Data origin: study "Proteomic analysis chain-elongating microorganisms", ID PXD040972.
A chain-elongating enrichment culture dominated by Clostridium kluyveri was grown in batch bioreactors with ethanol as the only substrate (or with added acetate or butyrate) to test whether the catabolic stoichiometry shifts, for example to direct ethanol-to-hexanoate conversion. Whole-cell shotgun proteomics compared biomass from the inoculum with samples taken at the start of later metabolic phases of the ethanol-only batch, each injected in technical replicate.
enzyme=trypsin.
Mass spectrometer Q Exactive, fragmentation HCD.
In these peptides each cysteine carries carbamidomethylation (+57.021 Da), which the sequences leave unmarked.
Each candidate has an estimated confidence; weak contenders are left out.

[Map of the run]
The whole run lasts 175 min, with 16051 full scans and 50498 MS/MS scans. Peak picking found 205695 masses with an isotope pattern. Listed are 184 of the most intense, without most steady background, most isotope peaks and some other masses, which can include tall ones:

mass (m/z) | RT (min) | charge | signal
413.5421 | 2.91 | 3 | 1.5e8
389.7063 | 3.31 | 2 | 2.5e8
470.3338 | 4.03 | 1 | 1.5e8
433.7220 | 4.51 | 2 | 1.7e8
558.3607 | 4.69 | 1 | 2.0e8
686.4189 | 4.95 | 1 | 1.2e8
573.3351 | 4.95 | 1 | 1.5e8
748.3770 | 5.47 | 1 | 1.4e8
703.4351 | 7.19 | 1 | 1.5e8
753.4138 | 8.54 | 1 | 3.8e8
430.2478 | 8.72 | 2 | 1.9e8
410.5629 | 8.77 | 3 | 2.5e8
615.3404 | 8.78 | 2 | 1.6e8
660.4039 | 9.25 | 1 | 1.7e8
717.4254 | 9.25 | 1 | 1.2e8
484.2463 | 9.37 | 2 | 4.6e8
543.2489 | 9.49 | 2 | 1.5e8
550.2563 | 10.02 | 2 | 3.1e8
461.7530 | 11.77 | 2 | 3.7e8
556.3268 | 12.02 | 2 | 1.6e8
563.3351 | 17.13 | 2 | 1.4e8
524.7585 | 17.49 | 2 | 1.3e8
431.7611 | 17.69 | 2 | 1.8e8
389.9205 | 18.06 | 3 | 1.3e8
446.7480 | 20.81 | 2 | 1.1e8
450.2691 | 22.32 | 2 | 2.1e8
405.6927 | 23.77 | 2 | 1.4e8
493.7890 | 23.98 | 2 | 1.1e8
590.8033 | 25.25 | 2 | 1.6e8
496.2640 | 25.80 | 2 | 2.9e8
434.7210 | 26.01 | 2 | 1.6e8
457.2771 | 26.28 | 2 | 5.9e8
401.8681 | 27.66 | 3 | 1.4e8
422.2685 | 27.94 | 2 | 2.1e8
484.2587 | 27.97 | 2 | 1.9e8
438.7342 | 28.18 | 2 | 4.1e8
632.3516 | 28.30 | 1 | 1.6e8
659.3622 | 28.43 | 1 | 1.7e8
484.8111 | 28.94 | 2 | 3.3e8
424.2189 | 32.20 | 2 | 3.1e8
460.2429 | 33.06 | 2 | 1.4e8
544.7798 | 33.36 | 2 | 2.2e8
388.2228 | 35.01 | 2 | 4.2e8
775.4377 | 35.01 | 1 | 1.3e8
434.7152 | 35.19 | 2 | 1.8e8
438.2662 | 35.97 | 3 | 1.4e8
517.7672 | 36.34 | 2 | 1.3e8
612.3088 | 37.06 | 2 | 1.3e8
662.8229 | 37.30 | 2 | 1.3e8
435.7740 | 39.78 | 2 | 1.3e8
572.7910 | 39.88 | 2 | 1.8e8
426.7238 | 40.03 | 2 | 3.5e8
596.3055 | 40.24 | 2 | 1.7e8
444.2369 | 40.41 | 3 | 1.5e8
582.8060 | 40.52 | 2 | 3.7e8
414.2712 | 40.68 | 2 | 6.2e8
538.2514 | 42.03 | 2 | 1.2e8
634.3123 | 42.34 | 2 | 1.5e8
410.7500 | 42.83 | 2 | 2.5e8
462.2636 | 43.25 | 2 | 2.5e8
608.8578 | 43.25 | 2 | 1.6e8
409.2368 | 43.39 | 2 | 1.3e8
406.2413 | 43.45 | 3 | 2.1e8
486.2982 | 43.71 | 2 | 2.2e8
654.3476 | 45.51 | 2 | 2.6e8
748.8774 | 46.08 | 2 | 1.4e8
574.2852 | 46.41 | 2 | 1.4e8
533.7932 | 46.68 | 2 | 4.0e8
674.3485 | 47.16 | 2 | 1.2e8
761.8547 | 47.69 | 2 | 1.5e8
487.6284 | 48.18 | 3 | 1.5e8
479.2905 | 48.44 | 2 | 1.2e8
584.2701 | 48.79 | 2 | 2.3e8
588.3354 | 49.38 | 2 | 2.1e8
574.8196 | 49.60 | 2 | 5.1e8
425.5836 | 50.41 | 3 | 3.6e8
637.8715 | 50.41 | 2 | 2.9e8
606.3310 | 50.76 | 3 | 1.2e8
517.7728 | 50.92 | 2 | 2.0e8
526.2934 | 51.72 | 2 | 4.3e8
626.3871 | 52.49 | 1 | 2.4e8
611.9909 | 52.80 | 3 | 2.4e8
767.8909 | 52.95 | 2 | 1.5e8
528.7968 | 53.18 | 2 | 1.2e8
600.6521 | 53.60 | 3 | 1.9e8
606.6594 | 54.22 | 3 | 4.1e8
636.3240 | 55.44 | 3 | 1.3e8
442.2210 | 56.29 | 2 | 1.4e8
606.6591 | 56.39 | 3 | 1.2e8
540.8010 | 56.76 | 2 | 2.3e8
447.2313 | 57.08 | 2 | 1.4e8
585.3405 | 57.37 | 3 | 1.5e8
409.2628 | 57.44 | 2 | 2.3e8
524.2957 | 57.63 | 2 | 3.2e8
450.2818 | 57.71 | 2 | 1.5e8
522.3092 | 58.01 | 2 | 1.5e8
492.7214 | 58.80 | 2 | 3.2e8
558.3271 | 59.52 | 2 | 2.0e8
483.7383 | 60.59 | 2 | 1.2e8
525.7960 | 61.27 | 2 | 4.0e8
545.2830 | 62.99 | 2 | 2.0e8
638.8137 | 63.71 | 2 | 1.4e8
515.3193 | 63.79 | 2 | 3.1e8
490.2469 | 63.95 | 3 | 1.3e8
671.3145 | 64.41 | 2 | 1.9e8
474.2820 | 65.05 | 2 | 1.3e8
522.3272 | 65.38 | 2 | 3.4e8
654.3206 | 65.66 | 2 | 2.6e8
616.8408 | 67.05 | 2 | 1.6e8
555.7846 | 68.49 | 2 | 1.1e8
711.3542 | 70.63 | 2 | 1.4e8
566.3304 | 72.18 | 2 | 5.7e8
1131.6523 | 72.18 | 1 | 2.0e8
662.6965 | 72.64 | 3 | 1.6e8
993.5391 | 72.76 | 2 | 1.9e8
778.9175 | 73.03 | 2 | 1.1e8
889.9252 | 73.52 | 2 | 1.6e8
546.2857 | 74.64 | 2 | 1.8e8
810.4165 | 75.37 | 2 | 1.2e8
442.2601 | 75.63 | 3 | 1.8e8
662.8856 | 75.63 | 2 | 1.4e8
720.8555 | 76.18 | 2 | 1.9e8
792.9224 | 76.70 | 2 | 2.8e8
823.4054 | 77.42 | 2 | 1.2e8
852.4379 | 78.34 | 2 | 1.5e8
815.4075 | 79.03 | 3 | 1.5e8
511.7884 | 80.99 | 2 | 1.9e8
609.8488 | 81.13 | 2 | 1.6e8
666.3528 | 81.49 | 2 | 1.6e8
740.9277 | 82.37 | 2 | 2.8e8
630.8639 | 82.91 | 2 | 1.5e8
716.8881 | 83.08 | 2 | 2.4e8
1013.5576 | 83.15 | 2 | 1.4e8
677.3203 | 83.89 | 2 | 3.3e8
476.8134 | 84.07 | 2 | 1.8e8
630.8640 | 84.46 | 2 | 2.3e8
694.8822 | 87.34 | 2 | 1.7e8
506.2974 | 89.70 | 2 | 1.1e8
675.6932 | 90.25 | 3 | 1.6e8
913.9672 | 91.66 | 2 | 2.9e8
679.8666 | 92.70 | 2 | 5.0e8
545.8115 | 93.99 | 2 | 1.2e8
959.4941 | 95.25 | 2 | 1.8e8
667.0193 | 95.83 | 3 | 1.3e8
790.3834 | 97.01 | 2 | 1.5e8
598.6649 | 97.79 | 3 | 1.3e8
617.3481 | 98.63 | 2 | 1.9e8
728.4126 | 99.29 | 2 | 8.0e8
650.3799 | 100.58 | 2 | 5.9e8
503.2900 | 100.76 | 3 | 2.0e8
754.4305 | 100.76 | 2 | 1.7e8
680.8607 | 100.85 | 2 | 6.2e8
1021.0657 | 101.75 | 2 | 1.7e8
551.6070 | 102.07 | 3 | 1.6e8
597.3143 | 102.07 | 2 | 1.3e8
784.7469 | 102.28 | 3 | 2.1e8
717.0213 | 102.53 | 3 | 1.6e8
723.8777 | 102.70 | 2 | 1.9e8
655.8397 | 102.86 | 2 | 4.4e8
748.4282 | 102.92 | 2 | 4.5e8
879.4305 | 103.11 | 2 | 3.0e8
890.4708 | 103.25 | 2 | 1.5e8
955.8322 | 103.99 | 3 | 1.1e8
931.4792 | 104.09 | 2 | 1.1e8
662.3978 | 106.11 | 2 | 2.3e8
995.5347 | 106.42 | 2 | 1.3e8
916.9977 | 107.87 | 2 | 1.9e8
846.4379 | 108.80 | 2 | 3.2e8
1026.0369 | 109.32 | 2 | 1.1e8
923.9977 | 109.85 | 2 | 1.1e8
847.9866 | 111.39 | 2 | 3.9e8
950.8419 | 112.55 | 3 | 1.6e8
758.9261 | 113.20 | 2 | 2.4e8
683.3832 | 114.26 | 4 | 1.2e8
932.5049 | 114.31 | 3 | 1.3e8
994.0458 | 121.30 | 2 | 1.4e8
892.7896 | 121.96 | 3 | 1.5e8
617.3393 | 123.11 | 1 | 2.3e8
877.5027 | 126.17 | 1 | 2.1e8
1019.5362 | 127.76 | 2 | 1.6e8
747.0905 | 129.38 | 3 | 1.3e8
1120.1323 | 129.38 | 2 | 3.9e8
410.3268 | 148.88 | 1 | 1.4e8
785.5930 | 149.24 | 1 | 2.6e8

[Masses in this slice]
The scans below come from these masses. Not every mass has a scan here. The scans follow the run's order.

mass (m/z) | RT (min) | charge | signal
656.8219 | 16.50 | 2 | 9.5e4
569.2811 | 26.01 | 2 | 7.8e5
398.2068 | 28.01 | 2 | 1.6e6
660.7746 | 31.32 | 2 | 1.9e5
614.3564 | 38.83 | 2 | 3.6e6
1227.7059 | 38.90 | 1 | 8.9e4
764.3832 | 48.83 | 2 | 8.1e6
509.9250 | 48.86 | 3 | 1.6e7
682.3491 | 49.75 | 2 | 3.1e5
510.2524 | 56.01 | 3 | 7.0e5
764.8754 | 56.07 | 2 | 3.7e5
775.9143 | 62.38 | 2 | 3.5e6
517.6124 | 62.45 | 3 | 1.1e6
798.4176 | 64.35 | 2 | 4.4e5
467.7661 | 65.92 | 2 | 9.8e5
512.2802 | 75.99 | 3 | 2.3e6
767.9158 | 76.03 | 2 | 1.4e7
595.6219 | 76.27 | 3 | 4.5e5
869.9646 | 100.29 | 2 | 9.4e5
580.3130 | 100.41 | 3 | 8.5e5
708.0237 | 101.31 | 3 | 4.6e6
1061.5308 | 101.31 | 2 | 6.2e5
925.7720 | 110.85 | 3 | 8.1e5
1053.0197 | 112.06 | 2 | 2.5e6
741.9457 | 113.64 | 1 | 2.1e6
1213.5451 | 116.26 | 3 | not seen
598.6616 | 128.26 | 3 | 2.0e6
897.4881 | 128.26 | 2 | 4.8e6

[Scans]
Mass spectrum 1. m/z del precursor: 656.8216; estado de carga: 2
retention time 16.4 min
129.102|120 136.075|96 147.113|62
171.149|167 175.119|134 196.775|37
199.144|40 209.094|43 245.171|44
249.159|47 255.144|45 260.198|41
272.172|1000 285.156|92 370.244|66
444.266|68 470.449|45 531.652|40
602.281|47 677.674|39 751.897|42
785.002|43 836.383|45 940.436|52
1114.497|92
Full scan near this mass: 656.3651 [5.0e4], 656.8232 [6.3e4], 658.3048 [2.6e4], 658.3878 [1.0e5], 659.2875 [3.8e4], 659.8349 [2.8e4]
Sequence: not identified

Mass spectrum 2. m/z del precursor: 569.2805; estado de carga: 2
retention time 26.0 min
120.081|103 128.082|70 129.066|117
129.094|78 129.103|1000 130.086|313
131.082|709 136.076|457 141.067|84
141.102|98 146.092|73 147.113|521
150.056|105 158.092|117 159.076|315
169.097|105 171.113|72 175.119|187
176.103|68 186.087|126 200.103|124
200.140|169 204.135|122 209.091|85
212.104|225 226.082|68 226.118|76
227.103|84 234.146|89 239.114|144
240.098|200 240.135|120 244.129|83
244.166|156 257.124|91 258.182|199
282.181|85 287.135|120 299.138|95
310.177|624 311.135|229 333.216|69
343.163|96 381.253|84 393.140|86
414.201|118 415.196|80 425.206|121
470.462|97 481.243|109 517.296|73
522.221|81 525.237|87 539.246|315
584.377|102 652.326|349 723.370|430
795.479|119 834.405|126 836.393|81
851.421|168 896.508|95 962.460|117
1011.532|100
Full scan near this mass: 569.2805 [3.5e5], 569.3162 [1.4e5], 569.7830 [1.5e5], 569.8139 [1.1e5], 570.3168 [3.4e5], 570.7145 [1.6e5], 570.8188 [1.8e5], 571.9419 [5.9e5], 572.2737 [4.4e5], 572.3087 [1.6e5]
Sequence: SAQQALNDYK
P(correct): 0.99
Assigned peaks:
mz,ion
129.103,y1-H2O
130.086,y1-NH3
131.082,a2
136.076,Y immonium
141.067,b2-H2O
147.113,y1
159.076,b2
200.103,AQ internal
257.124,QQ internal
287.135,b3
310.177,y2
343.163,LND internal
393.140,NDY internal
414.201,ALND internal
415.196,b4
425.206,y3
481.243,y8-H2O(2+)
522.221,y4-NH3
539.246,y4
652.326,y5
723.370,y6
834.405,y7-NH3
851.421,y7
962.460,y8-NH3

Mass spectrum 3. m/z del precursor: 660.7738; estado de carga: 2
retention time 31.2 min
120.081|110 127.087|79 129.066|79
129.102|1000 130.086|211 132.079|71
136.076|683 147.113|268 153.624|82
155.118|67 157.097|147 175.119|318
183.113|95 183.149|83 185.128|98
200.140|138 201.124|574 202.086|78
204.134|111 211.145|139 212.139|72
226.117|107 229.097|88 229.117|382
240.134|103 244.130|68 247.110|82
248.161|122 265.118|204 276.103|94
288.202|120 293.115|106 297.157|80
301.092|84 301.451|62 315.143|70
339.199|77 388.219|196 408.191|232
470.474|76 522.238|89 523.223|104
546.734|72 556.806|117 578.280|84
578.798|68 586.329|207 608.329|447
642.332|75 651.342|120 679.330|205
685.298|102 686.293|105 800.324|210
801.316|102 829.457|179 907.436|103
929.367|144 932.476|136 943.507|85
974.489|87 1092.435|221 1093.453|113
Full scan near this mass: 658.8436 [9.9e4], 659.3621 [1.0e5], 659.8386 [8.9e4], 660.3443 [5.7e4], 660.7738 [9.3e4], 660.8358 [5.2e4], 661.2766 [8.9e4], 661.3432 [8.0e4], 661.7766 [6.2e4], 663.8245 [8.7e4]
Sequence: VEYEN(+0.98)YNCTK
P(correct): 0.80
Alternatives: VEYENYN(+0.98)CTK, probability 0.15
Assigned peaks under the best match:
mz,ion
129.102,y1-H2O
130.086,y1-NH3
136.076,Y immonium
147.113,y1
201.124,a2
229.117,b2
248.161,y2
408.191,y3
522.238,y4
685.298,y5
800.324,y6
929.367,y7
1092.435,y8

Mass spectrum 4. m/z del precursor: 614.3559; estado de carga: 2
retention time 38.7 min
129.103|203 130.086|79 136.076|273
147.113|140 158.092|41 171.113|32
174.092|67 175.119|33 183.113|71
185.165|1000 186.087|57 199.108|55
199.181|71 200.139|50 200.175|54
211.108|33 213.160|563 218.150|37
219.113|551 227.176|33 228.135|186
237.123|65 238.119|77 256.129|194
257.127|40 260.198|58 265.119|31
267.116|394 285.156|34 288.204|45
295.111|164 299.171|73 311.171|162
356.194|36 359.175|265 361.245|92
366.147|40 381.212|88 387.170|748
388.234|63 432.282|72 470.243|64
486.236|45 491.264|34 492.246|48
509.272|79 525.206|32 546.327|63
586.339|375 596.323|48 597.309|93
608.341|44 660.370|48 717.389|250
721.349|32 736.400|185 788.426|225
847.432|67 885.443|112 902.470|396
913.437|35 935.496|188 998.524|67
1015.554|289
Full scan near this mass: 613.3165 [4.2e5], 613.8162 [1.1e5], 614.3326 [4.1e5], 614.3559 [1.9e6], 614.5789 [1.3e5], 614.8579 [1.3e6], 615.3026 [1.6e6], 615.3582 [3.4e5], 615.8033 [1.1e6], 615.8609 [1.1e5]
Sequence: VIINAGNNATLK
P(correct): 0.99
Assigned peaks:
mz,ion
129.103,y1-H2O
130.086,y1-NH3
147.113,y1
185.165,a2
213.160,b2
260.198,y2
299.171,INA internal
356.194,INAG internal
361.245,y3
432.282,y4
546.327,y5
660.370,y6
717.389,y7
788.426,y8
885.443,y9-NH3
902.470,y9
998.524,y10-NH3
1015.554,y10

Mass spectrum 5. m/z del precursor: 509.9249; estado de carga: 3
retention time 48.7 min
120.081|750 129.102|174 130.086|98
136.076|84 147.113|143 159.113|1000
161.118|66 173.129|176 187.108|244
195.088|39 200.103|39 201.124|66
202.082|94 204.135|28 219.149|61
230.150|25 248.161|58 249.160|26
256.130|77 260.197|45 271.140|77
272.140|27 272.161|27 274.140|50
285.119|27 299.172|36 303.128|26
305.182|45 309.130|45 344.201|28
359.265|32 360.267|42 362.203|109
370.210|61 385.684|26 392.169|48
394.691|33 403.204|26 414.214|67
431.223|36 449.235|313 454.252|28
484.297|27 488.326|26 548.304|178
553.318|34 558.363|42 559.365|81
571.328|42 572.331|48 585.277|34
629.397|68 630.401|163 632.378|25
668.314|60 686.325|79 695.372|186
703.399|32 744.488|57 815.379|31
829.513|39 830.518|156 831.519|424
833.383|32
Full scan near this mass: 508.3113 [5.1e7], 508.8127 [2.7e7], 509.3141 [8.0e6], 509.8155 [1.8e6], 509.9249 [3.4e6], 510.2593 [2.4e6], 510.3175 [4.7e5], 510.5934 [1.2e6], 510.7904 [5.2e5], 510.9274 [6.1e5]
Sequence: YIHGNTFFVSGGTK
P(correct): 0.99
Assigned peaks:
mz,ion
120.081,F immonium
129.102,y1-H2O
130.086,y1-NH3
136.076,Y immonium
147.113,y1
202.082,SGG internal
230.150,y2-H2O
248.161,y2
249.160,a2
303.128,SGGT internal
305.182,y3
309.130,HGN internal
362.203,y4
414.214,b3
431.223,y5-H2O
449.235,y5
548.304,y6
585.277,b5
668.314,b6-H2O
686.325,b6
695.372,y7
815.379,b7-H2O

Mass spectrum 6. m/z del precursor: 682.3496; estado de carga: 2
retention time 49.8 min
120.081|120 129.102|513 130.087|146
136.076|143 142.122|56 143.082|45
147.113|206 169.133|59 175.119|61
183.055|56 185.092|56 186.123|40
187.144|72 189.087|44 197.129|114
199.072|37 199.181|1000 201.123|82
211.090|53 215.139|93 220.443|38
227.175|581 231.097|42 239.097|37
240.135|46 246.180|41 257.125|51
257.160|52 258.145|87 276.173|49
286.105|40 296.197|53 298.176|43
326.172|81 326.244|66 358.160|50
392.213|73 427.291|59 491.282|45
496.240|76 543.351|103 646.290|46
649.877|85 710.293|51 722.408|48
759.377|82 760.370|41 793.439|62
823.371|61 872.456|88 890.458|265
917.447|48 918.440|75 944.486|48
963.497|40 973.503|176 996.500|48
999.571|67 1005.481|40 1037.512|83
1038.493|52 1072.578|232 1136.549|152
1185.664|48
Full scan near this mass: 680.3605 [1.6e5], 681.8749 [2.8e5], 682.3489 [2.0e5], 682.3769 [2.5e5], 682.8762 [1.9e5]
Sequence: LIMDPSNTVGSTK isolated at M+1
P(correct): 0.99
Assigned peaks:
mz,ion
129.102,y1-H2O
130.087,y1-NH3
147.113,y1
199.181,a2
227.175,b2
240.135,TVG-H2O internal
258.145,TVG internal
392.213,y4
491.282,y5
890.458,y9
1005.481,y10

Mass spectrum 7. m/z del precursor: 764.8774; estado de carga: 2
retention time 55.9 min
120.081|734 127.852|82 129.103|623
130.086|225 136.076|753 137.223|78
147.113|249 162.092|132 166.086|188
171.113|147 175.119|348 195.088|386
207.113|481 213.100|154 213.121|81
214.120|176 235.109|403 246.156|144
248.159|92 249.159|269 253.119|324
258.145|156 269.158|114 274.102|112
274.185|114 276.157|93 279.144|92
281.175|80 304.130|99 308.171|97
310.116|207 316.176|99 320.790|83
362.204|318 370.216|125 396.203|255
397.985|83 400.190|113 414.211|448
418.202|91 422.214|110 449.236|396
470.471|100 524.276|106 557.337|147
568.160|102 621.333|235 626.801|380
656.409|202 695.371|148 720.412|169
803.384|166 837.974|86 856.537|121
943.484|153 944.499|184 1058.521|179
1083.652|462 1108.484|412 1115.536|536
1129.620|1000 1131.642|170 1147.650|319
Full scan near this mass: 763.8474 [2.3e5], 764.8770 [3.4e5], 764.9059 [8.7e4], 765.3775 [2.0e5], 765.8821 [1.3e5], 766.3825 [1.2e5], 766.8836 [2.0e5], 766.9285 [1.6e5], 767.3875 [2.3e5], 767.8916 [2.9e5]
Compared with scan 5, this peptide measures about 0.99 Da heavier. Shared peaks include scan 5's b3, y1, y2, y4, y5 and y7.
Sequence: YIHGN(+0.98)TFFVSGGTK
P(correct): 0.98
Assigned peaks:
mz,ion
120.081,F immonium
129.103,y1-H2O
130.086,y1-NH3
136.076,Y immonium
147.113,y1
248.159,y2
249.159,a2
274.102,GN(+0.98)T internal
308.171,IHG internal
310.116,HGN(+0.98) internal
362.204,y4
396.203,b3-H2O
414.211,b3
449.236,y5
626.801,y12(2+)
695.371,y7
943.484,y9
1058.521,y10
1115.536,y11

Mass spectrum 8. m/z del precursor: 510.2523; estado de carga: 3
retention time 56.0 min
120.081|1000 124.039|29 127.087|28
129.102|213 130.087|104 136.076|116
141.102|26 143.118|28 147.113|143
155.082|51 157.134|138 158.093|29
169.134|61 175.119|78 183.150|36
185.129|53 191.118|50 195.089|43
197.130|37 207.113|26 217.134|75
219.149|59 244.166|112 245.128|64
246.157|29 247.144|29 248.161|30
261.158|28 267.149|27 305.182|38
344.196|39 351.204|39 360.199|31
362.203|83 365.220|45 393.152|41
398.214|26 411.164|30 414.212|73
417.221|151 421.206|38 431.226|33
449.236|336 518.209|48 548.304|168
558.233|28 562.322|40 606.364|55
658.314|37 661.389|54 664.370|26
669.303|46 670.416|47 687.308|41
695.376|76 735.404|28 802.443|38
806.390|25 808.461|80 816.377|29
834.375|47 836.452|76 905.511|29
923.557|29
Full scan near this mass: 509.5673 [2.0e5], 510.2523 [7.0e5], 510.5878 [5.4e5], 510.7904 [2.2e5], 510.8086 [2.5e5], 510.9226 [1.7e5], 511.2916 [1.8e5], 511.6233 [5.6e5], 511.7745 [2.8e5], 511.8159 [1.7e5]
Same neutral mass as scan 7, in a different charge state and at about the same time. Shared peaks include scan 7's b3, y1, y2, y4, y5 and y7.
Sequence: YIHGN(+0.98)TFFVSGGTK
P(correct): 0.95
Assigned peaks:
mz,ion
120.081,F immonium
129.102,y1-H2O
130.087,y1-NH3
136.076,Y immonium
147.113,y1
195.089,HG internal
219.149,FV-CO internal
247.144,FV internal
248.161,y2
305.182,y3
344.196,y4-H2O
362.203,y4
411.164,HGN(+0.98)T internal
414.212,b3
431.226,y5-H2O
449.236,y5
548.304,y6
669.303,b6-H2O
687.308,b6
695.376,y7
834.375,b7

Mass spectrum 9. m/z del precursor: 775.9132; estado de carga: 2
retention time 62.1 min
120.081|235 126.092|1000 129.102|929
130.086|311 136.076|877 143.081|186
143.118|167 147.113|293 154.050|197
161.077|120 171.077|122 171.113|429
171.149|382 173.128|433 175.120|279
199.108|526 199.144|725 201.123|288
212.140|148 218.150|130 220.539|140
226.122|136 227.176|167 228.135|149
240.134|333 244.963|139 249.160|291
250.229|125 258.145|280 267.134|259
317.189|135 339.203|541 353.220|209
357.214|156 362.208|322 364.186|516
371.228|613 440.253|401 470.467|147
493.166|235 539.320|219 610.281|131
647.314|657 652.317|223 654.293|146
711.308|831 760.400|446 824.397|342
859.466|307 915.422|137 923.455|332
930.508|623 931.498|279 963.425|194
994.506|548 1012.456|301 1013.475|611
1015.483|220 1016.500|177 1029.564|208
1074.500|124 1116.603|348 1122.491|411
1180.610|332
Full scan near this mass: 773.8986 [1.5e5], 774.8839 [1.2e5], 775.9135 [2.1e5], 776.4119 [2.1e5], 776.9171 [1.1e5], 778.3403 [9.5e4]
Sequence: SIK(+42.01)SVAVLGSGTM(+15.99)SR
P(correct): 0.75
Alternatives: (+42.01)-SIKSVAVLGSGTM(+15.99)SR, probability 0.25
Assigned peaks under the best match:
mz,ion
126.092,K(ac)-NH3 immonium
143.118,K(ac) immonium
173.128,a2
175.120,y1
201.123,b2
240.134,SVA-H2O internal
258.145,SVA internal
339.203,K(+42.01)SV-H2O internal
353.220,b3-H2O
357.214,K(+42.01)SV internal
371.228,b3
440.253,b4-H2O
539.320,b5-H2O
647.314,y7-CH4SO
654.293,y6
711.308,y7
760.400,y8-CH4SO
824.397,y8
859.466,y9-CH4SO
923.455,y9
930.508,y10-CH4SO
994.506,y10
1116.603,y12-CH4SO
1180.610,y12

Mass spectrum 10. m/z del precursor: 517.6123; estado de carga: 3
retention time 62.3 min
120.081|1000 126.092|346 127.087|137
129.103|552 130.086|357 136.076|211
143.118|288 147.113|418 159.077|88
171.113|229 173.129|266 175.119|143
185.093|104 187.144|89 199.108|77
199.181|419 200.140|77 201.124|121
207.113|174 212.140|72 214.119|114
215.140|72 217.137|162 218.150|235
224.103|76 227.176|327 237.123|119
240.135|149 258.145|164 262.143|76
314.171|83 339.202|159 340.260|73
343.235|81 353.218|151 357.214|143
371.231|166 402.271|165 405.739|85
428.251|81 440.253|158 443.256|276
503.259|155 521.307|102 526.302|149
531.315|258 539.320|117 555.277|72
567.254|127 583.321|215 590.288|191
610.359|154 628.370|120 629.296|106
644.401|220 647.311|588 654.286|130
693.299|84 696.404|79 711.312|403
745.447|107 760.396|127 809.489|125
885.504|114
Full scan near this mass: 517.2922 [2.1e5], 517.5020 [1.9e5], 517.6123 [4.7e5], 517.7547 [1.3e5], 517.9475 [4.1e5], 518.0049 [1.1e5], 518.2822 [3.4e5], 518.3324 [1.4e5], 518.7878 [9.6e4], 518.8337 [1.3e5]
Sequence: SIK(+42.01)SVAVLGSGTM(+15.99)SR
P(correct): 0.50
Alternatives: (+42.01)-SIKSVAVLGSGTM(+15.99)SR, probability 0.45
Assigned peaks under the best match:
mz,ion
126.092,K(ac)-NH3 immonium
143.118,K(ac) immonium
173.129,a2
175.119,y1
201.124,b2
343.235,a3
353.218,b3-H2O
371.231,b3
440.253,b4-H2O
503.259,y5-CH4SO
521.307,b11(2+)
539.320,b5-H2O
567.254,y5
590.288,y6-CH4SO
610.359,b6-H2O
628.370,b6
647.311,y7-CH4SO
654.286,y6
693.299,y7-H2O
711.312,y7
760.396,y8-CH4SO

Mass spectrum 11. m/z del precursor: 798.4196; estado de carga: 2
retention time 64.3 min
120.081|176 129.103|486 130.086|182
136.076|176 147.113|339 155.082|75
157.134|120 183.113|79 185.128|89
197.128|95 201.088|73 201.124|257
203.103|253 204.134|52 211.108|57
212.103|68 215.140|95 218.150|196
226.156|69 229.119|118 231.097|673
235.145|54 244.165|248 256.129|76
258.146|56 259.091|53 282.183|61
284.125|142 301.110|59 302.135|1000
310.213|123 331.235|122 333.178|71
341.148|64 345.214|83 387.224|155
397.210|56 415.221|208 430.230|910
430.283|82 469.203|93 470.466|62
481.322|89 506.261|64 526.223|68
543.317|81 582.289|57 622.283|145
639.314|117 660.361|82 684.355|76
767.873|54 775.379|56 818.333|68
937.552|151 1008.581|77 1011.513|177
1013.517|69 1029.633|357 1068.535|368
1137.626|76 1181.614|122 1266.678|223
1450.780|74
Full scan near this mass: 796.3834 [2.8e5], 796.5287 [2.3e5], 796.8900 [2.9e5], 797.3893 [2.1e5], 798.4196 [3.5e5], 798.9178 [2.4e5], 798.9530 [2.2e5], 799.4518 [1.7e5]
Sequence: TEAILGPNEQIPGEK
P(correct): 0.99
Assigned peaks:
mz,ion
129.103,y1-H2O
130.086,y1-NH3
147.113,y1
155.082,GP internal
157.134,AI-CO internal
185.128,AI internal
201.088,EA internal
203.103,a2
212.103,PN internal
231.097,b2
258.146,y2-H2O
284.125,b3-H2O
302.135,b3
333.178,y3
341.148,PNE internal
387.224,a4
397.210,b4-H2O
415.221,b4
430.230,y4
469.203,PNEQ internal
506.261,y9(2+)
543.317,y5
582.289,PNEQI internal
1011.513,y9
1068.535,y10
1181.614,y11

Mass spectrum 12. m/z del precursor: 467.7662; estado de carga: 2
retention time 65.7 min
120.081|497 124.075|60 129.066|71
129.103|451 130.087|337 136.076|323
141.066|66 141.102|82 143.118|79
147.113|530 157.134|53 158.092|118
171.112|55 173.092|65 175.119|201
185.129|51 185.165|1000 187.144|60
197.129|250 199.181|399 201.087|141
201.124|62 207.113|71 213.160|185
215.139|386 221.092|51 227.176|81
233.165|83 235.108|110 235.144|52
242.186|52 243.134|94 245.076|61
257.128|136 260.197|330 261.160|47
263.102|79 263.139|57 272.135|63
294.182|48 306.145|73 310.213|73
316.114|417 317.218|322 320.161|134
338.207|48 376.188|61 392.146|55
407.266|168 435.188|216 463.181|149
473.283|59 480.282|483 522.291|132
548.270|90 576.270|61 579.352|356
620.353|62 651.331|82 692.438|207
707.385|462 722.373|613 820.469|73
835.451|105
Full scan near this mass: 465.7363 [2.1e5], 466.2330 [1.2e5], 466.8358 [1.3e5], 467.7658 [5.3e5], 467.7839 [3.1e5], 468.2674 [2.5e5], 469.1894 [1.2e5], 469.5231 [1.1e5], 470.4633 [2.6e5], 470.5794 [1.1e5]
Sequence: VIAEDFLK
P(correct): 0.99
Assigned peaks:
mz,ion
120.081,F immonium
129.103,y1-H2O
130.087,y1-NH3
147.113,y1
185.165,a2
213.160,b2
242.186,y2-H2O
260.197,y2
316.114,AED internal
376.188,DFL internal
392.146,EDF internal
407.266,y3
463.181,AEDF internal
522.291,y4
651.331,y5
722.373,y6
835.451,y7

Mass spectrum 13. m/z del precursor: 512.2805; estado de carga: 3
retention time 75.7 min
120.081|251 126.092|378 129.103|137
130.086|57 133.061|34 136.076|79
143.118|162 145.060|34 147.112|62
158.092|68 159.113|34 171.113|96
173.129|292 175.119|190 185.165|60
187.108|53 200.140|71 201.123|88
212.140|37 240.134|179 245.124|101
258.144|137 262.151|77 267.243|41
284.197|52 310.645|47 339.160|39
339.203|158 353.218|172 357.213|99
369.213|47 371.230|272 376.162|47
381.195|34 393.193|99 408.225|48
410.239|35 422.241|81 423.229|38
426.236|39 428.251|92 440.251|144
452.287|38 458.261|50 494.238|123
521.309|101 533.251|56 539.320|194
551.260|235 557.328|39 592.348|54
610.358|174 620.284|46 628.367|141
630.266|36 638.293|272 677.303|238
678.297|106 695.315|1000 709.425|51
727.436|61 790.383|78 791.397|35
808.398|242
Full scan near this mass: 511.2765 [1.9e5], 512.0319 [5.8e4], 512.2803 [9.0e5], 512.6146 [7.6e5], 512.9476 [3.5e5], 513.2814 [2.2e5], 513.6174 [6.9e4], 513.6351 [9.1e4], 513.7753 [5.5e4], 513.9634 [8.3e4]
Sequence: (+42.01)-SIKSVAVLGSGTMSR
P(correct): 0.50
Alternatives: SIK(+42.01)SVAVLGSGTMSR, probability 0.45
Assigned peaks under the best match:
mz,ion
143.118,VA-CO internal
145.060,GS internal
158.092,y1-NH3
159.113,SV-CO internal
171.113,VA internal
175.119,y1
187.108,SV internal
240.134,SVA-H2O internal
245.124,y2-NH3
258.144,SVA internal
262.151,y2
284.197,AVL internal
310.645,y6-H2O(2+)
353.218,b3-H2O
357.213,SVAV internal
371.230,b3
376.162,y3-NH3
393.193,y3
440.251,b4-H2O
458.261,b4
494.238,y4
533.251,y5-H2O
539.320,b5-H2O
551.260,y5
557.328,b5
610.358,b6-H2O
620.284,y6-H2O
628.367,b6
638.293,y6
677.303,y7-H2O
695.315,y7
709.425,b7-H2O
727.436,b7
790.383,y8-H2O
808.398,y8

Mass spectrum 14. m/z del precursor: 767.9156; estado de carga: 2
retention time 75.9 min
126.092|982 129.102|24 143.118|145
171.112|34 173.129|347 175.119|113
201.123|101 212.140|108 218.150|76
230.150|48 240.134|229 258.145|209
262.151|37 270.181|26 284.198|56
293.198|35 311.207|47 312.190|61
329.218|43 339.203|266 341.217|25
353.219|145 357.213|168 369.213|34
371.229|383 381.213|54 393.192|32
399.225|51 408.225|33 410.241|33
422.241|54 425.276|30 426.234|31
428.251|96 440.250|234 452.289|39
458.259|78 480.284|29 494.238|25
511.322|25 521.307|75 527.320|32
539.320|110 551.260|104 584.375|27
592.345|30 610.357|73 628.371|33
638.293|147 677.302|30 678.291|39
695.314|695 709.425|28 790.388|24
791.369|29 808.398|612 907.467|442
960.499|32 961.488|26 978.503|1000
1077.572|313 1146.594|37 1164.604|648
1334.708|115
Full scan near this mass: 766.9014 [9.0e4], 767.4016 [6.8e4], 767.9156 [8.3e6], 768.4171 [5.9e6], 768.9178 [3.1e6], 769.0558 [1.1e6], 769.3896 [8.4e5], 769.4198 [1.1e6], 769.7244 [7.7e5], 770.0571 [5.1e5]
Sequence: SIK(+42.01)SVAVLGSGTMSR
P(correct): 0.99
Assigned peaks:
mz,ion
126.092,K(ac)-NH3 immonium
143.118,K(ac) immonium
171.112,VA internal
173.129,a2
175.119,y1
201.123,b2
230.150,K(+42.01)S-CO internal
240.134,K(+42.01)S-H2O internal
258.145,K(+42.01)S internal
262.151,y2
270.181,VAV internal
284.198,IK(+42.01) internal
339.203,K(+42.01)SV-H2O internal
341.217,AVLG internal
353.219,b3-H2O
357.213,K(+42.01)SV internal
371.229,b3
393.192,y3
428.251,K(+42.01)SVA internal
440.250,b4-H2O
458.259,b4
494.238,y4
539.320,b5-H2O
551.260,y5
610.357,b6-H2O
628.371,b6
638.293,y6
677.302,y7-H2O
678.291,y7-NH3
695.314,y7
709.425,b7-H2O
790.388,y8-H2O
791.369,y8-NH3
808.398,y8
907.467,y9
960.499,y10-H2O
978.503,y10
1077.572,y11
1146.594,y12-H2O
1164.604,y12
1334.708,y13

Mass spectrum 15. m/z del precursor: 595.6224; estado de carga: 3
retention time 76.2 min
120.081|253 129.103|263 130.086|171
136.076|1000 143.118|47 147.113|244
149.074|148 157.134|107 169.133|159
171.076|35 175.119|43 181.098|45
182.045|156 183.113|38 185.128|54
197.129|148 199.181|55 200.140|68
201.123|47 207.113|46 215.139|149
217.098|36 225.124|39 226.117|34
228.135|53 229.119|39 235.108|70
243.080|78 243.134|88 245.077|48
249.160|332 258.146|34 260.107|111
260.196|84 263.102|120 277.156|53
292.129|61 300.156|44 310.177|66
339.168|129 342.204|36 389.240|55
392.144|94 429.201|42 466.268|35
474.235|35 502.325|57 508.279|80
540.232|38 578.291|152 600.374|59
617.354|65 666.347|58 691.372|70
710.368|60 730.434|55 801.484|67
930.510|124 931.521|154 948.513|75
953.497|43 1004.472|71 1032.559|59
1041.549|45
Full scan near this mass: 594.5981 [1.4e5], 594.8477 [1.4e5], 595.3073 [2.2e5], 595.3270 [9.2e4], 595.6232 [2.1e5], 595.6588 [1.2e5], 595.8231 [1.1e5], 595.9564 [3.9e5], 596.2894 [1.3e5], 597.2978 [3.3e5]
Sequence: YIFDEISNHGTPTYK
P(correct): 0.85
Alternatives: something else, probability 0.15
Assigned peaks:
mz,ion
120.081,F immonium
129.103,y1-H2O
130.086,y1-NH3
136.076,Y immonium
147.113,y1
249.160,a2
277.156,b2
300.156,TPT internal
310.177,y2
392.144,FDE internal
508.279,y4
666.347,y6
1004.472,y9

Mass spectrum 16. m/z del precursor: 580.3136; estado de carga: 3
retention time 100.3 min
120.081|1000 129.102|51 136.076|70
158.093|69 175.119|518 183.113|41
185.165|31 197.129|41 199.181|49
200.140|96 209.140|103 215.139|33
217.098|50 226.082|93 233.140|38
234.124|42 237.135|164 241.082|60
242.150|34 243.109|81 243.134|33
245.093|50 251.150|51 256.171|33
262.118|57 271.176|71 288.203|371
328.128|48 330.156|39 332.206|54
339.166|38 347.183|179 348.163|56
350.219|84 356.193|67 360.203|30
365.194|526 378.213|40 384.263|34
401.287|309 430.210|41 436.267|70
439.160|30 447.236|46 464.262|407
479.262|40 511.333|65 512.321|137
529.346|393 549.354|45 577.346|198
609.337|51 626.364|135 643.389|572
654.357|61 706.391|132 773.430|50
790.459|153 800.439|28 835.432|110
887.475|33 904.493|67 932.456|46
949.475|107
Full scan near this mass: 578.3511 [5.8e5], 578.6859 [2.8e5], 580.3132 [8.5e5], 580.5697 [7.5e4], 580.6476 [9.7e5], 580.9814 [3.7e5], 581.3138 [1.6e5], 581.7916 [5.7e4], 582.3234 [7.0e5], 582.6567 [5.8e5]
Sequence: NLHVLEENFNQLIR
P(correct): 0.99
Assigned peaks:
mz,ion
120.081,F immonium
158.093,y1-NH3
175.119,y1
200.140,a2
209.140,HV-CO internal
215.139,LE-CO internal
234.124,NF-CO internal
237.135,HV internal
242.150,QL internal
243.109,NQ internal
243.134,LE internal
251.150,LH internal
262.118,NF internal
271.176,y2-NH3
288.203,y2
347.183,b3-H2O
348.163,b3-NH3
350.219,LHV internal
356.193,NQL internal
365.194,b3
384.263,y3-NH3
401.287,y3
436.267,a4
447.236,b4-NH3
464.262,b4
479.262,HVLE internal
511.333,y4-H2O
512.321,y4-NH3
529.346,y4
549.354,a5
577.346,b5
626.364,y5-NH3
643.389,y5
706.391,b6
773.430,y6-NH3
790.459,y6
835.432,b7
887.475,y7-NH3
904.493,y7
932.456,b8-NH3
949.475,b8

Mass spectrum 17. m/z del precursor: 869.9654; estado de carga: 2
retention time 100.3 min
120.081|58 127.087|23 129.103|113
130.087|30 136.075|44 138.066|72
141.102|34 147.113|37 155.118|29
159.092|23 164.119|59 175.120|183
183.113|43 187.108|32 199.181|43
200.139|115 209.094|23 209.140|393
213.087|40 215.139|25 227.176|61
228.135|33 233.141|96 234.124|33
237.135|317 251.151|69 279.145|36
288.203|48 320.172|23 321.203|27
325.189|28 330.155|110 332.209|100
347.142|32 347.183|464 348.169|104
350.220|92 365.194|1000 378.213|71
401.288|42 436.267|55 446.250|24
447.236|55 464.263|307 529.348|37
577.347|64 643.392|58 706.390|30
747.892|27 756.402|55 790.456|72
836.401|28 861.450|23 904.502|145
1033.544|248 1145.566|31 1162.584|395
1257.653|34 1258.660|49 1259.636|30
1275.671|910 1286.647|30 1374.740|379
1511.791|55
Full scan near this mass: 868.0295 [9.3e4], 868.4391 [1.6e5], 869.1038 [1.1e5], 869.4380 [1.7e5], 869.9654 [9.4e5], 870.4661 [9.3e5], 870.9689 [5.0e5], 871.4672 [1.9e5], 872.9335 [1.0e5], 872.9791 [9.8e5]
Same neutral mass as scan 16, in a different charge state and at about the same time. Shared peaks include that scan's b6, y1, y2, y3, y4, y5, y6 and y7.
Sequence: NLHVLEENFNQLIR
P(correct): 0.99
Assigned peaks:
mz,ion
120.081,F immonium
175.120,y1
199.181,LI-CO internal
200.139,a2
209.140,HV-CO internal
227.176,LI internal
228.135,b2
237.135,HV internal
251.151,LH internal
288.203,y2
347.183,b3-H2O
348.169,b3-NH3
350.220,LHV internal
365.194,b3
401.288,y3
436.267,a4
446.250,b4-H2O
447.236,b4-NH3
464.263,b4
529.348,y4
577.347,b5
643.392,y5
706.390,b6
747.892,y12-NH3(2+)
756.402,y12(2+)
790.456,y6
861.450,precursor-NH3(2+)
904.502,y7
1033.544,y8
1145.566,y9-NH3
1162.584,y9
1257.653,y10-H2O
1258.660,y10-H2O isotope
1275.671,y10
1374.740,y11
1511.791,y12

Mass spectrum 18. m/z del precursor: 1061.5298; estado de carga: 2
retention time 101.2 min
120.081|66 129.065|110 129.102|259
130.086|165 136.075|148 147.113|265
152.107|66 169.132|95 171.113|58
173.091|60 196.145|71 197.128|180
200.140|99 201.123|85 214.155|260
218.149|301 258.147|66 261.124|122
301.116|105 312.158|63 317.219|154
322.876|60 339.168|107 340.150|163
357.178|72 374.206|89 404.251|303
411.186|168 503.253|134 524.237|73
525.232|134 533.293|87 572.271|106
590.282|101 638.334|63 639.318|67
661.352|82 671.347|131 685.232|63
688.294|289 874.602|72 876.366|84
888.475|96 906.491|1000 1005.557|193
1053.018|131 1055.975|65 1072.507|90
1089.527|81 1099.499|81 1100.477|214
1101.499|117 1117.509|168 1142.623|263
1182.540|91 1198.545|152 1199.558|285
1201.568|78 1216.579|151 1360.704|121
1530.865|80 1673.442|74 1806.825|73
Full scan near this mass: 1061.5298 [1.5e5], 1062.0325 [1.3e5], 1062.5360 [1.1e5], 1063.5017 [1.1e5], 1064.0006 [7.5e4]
Sequence: QIDANYFQHVPYLESVAK
P(correct): 0.99
Assigned peaks:
mz,ion
120.081,F immonium
129.102,y1-H2O
130.086,y1-NH3
136.075,Y immonium
147.113,y1
169.132,VP-CO internal
171.113,VA internal
197.128,VP internal
200.140,y2-H2O
201.123,y2-NH3
214.155,a2
218.149,y2
258.147,SVA internal
261.124,PY internal
301.116,DAN internal
317.219,y3
339.168,b3-H2O
340.150,b3-NH3
357.178,b3
374.206,PYL internal
404.251,y4
411.186,b4-NH3
503.253,PYLE internal
525.232,b5-NH3
533.293,y5
590.282,PYLES internal
688.294,b6-NH3
888.475,y8-H2O
906.491,y8
1005.557,y9
1053.018,precursor-NH3(2+)
1099.499,b9-H2O
1100.477,b9-NH3
1117.509,b9
1142.623,y10
1199.558,b10-NH3
1216.579,b10

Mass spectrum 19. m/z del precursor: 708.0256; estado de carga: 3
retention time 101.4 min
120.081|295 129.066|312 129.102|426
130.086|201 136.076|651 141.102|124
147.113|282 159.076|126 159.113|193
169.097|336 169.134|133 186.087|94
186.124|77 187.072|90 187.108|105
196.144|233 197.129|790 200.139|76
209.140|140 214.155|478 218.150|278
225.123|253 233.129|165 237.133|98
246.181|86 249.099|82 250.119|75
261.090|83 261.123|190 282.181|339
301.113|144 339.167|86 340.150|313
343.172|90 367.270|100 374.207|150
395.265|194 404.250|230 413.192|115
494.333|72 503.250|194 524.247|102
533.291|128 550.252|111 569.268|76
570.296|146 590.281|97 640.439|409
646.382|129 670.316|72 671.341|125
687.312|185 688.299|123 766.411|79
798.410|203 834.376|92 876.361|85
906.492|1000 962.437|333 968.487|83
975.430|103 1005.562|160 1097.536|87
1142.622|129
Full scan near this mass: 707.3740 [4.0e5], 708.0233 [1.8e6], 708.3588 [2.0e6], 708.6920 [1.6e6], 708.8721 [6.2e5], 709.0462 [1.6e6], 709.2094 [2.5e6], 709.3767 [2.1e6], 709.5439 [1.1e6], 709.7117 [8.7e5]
The same neutral mass as scan 18, at another charge and at about the same time. Recurring here: that scan's y1, y2, y4, y5, y8, y9 and y10.
Sequence: QIDANYFQHVPYLESVAK
P(correct): 0.99
Assigned peaks:
mz,ion
120.081,F immonium
129.102,y1-H2O
130.086,y1-NH3
136.076,Y immonium
147.113,y1
159.076,DA-CO internal
159.113,y3(2+)
169.097,SV-H2O internal
169.134,VP-CO internal
186.087,AN internal
187.072,DA internal
187.108,SV internal
197.129,VP internal
200.139,y2-H2O
209.140,HV-CO internal
214.155,a2
218.150,y2
225.123,b2-NH3
233.129,PY-CO internal
237.133,HV internal
261.123,PY internal
301.113,DAN internal
339.167,b3-H2O
340.150,b3-NH3
374.207,PYL internal
404.250,y4
413.192,FQH internal
503.250,PYLE internal
524.247,b5-H2O
533.291,y5
550.252,b9-H2O(2+)
590.281,PYLES internal
646.382,y6
687.312,b6-H2O
688.299,b6-NH3
834.376,b7-H2O
906.492,y8
962.437,b8-H2O
1005.562,y9
1142.622,y10

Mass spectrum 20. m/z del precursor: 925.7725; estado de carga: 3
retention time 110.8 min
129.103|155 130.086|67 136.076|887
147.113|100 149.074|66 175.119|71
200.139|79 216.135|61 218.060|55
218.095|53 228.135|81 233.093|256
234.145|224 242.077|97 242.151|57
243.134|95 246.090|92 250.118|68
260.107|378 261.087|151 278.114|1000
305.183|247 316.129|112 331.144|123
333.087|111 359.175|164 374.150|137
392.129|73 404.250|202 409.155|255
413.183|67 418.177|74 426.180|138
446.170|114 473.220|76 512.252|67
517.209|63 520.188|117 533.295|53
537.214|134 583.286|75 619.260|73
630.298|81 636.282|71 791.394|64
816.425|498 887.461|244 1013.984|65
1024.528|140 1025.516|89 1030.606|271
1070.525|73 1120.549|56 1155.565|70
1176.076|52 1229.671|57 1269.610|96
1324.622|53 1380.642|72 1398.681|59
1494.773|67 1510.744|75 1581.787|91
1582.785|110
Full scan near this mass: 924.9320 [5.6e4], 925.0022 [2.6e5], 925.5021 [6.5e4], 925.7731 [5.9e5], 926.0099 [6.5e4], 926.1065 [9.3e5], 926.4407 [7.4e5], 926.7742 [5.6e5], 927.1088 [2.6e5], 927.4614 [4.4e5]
Sequence: YNMQVIDCGIALQNMHAPWEVASK
P(correct): 0.99
Assigned peaks:
mz,ion
129.103,y1-H2O
130.086,y1-NH3
136.076,Y immonium
147.113,y1
200.139,QV-CO internal
216.135,y2-H2O
218.060,CG internal
218.095,NM-CO internal
228.135,QV internal
234.145,y2
242.151,LQ internal
246.090,NM internal
250.118,a2
260.107,b2-H2O
261.087,b2-NH3
278.114,b2
305.183,y3
316.129,WE internal
331.144,CGI internal
333.087,DCG internal
359.175,MQV internal
374.150,NMQ internal
392.129,b3-NH3
404.250,y4
409.155,b3
413.183,PWE internal
446.170,IDCG internal
473.220,NMQV internal
512.252,PWEV internal
520.188,b4-NH3
533.295,y5
537.214,b4
583.286,PWEVA internal
619.260,b5-NH3
636.282,b5
791.394,y14(2+)
816.425,y7
887.461,y8
1013.984,y18(2+)
1024.528,y9
1070.525,y19(2+)
1155.565,y10
1269.610,y11
1380.642,y12-NH3
1510.744,y13
1581.787,y14
1582.785,y14 isotope

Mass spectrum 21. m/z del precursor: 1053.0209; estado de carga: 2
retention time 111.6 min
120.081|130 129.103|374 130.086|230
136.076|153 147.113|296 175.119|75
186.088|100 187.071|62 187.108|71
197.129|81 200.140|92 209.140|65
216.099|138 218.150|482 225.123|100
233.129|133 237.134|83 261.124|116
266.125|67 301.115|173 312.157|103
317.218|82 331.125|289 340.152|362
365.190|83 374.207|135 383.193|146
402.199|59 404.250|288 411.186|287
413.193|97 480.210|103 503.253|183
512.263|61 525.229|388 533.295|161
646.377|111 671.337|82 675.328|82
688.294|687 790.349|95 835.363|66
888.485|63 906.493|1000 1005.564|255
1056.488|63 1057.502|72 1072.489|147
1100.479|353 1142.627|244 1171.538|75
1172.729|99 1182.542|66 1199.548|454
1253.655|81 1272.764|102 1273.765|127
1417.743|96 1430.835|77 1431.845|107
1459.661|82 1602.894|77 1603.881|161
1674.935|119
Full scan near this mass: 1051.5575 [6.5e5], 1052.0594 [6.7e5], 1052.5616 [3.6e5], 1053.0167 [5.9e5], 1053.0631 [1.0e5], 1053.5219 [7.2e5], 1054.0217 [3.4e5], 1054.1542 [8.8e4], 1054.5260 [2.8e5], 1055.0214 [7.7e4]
Against scan 18, the neutral mass is about 17.02 Da lighter. The peaks in common include scan 18's y1, y2, y3, y4, y5, y8, y9 and y10. Moved by the same mass: that scan's b3 to 340.152, b9 to 1100.479, b10 to 1199.548.
Sequence: (-17.03)-QIDANYFQHVPYLESVAK
P(correct): 0.99
Assigned peaks:
mz,ion
120.081,F immonium
129.103,y1-H2O
130.086,y1-NH3
136.076,Y immonium
147.113,y1
186.088,AN internal
187.071,DA internal
187.108,SV internal
197.129,a2
200.140,y2-H2O
209.140,HV-CO internal
218.150,y2
225.123,b2
233.129,PY-CO internal
237.134,HV internal
261.124,PY internal
266.125,QH internal
301.115,DAN internal
312.157,a3
317.218,y3
340.152,b3
365.190,QHV internal
374.207,PYL internal
383.193,a4
404.250,y4
411.186,b4
413.193,FQH internal
503.253,PYLE internal
512.263,FQHV internal
525.229,b5
533.295,y5
646.377,y6
688.294,b6
835.363,b7
888.485,y8-H2O
906.493,y8
1005.564,y9
1072.489,a9
1100.479,b9
1142.627,y10
1199.548,b10
1253.655,y11-NH3
1417.743,y12
1459.661,b12

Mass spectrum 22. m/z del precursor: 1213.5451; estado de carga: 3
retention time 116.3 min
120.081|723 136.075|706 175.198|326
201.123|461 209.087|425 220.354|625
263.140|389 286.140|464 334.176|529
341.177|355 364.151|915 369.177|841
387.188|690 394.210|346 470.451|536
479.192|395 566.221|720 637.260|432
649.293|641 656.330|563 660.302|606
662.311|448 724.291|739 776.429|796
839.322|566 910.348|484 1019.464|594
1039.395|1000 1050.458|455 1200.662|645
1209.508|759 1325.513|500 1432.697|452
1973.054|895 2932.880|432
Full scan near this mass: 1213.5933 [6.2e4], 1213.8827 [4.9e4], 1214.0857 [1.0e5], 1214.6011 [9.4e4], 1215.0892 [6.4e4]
Sequence: ADVTFDLPIDSDKVYASDFTLN(+0.98)GIEADSASCDGK isolated at M+1
P(correct): 0.85
Alternatives: something else, probability 0.15
Assigned peaks:
mz,ion
120.081,F immonium
136.075,Y immonium
201.123,VT internal
263.140,VY internal
286.140,b3
334.176,VYA internal
364.151,TFD internal
369.177,b4-H2O
387.188,b4
479.192,y4
566.221,y5
637.260,y6
649.293,b6
656.330,PIDSDK internal
724.291,y7
839.322,y8
910.348,y9
1039.395,y10
1209.508,y12

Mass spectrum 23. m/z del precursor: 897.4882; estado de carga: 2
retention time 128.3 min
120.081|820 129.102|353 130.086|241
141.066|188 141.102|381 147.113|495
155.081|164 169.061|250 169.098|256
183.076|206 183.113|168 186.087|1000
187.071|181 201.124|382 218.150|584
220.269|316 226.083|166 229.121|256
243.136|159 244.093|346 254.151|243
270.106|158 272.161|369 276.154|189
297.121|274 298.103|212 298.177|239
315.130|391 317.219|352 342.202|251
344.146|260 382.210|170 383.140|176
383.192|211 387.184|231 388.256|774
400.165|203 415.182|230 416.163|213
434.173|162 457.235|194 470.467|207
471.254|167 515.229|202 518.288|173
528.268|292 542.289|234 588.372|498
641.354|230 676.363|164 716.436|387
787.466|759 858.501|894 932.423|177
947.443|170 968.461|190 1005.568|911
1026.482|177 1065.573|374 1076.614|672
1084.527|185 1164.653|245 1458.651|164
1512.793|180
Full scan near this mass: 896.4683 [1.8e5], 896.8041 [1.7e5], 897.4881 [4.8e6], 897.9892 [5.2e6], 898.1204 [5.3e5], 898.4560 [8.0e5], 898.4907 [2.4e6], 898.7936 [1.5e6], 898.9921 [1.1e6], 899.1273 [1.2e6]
Sequence: APLSNFVYLLSAIEEK
P(correct): 0.99
Assigned peaks:
mz,ion
120.081,F immonium
129.102,y1-H2O
130.086,y1-NH3
141.102,a2
147.113,y1
169.098,b2
276.154,y2
387.184,y3-H2O
518.288,y4
676.363,y6
1065.573,y9
1164.653,y10
1512.793,y13

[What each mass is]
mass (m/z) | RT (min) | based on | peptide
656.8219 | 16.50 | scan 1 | unknown
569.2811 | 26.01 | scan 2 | SAQQALNDYK
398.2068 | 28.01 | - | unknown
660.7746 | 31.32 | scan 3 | VEYEN(+0.98)YNCTK (site uncertain)
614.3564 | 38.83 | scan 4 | VIINAGNNATLK
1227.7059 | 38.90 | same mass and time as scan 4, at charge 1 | VIINAGNNATLK
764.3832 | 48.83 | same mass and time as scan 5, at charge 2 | YIHGNTFFVSGGTK
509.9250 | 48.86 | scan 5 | YIHGNTFFVSGGTK
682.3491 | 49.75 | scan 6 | LIMDPSNTVGSTK isolated at M+1
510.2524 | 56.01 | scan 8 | YIHGN(+0.98)TFFVSGGTK
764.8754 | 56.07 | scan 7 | YIHGN(+0.98)TFFVSGGTK
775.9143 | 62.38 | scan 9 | SIK(+42.01)SVAVLGSGTM(+15.99)SR (site uncertain)
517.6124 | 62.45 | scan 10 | SIK(+42.01)SVAVLGSGTM(+15.99)SR (site uncertain)
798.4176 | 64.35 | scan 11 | TEAILGPNEQIPGEK
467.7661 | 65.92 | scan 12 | VIAEDFLK
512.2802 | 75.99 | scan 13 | (+42.01)-SIKSVAVLGSGTMSR (site uncertain)
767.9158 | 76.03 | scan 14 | SIK(+42.01)SVAVLGSGTMSR
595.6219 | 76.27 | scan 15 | YIFDEISNHGTPTYK
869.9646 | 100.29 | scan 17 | NLHVLEENFNQLIR
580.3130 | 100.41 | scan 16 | NLHVLEENFNQLIR
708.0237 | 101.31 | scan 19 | QIDANYFQHVPYLESVAK
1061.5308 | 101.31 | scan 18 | QIDANYFQHVPYLESVAK
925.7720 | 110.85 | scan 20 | YNMQVIDCGIALQNMHAPWEVASK
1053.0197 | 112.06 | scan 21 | (-17.03)-QIDANYFQHVPYLESVAK
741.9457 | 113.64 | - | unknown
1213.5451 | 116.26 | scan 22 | ADVTFDLPIDSDKVYASDFTLN(+0.98)GIEADSASCDGK isolated at M+1
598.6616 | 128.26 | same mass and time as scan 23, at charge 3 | APLSNFVYLLSAIEEK
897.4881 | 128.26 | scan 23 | APLSNFVYLLSAIEEK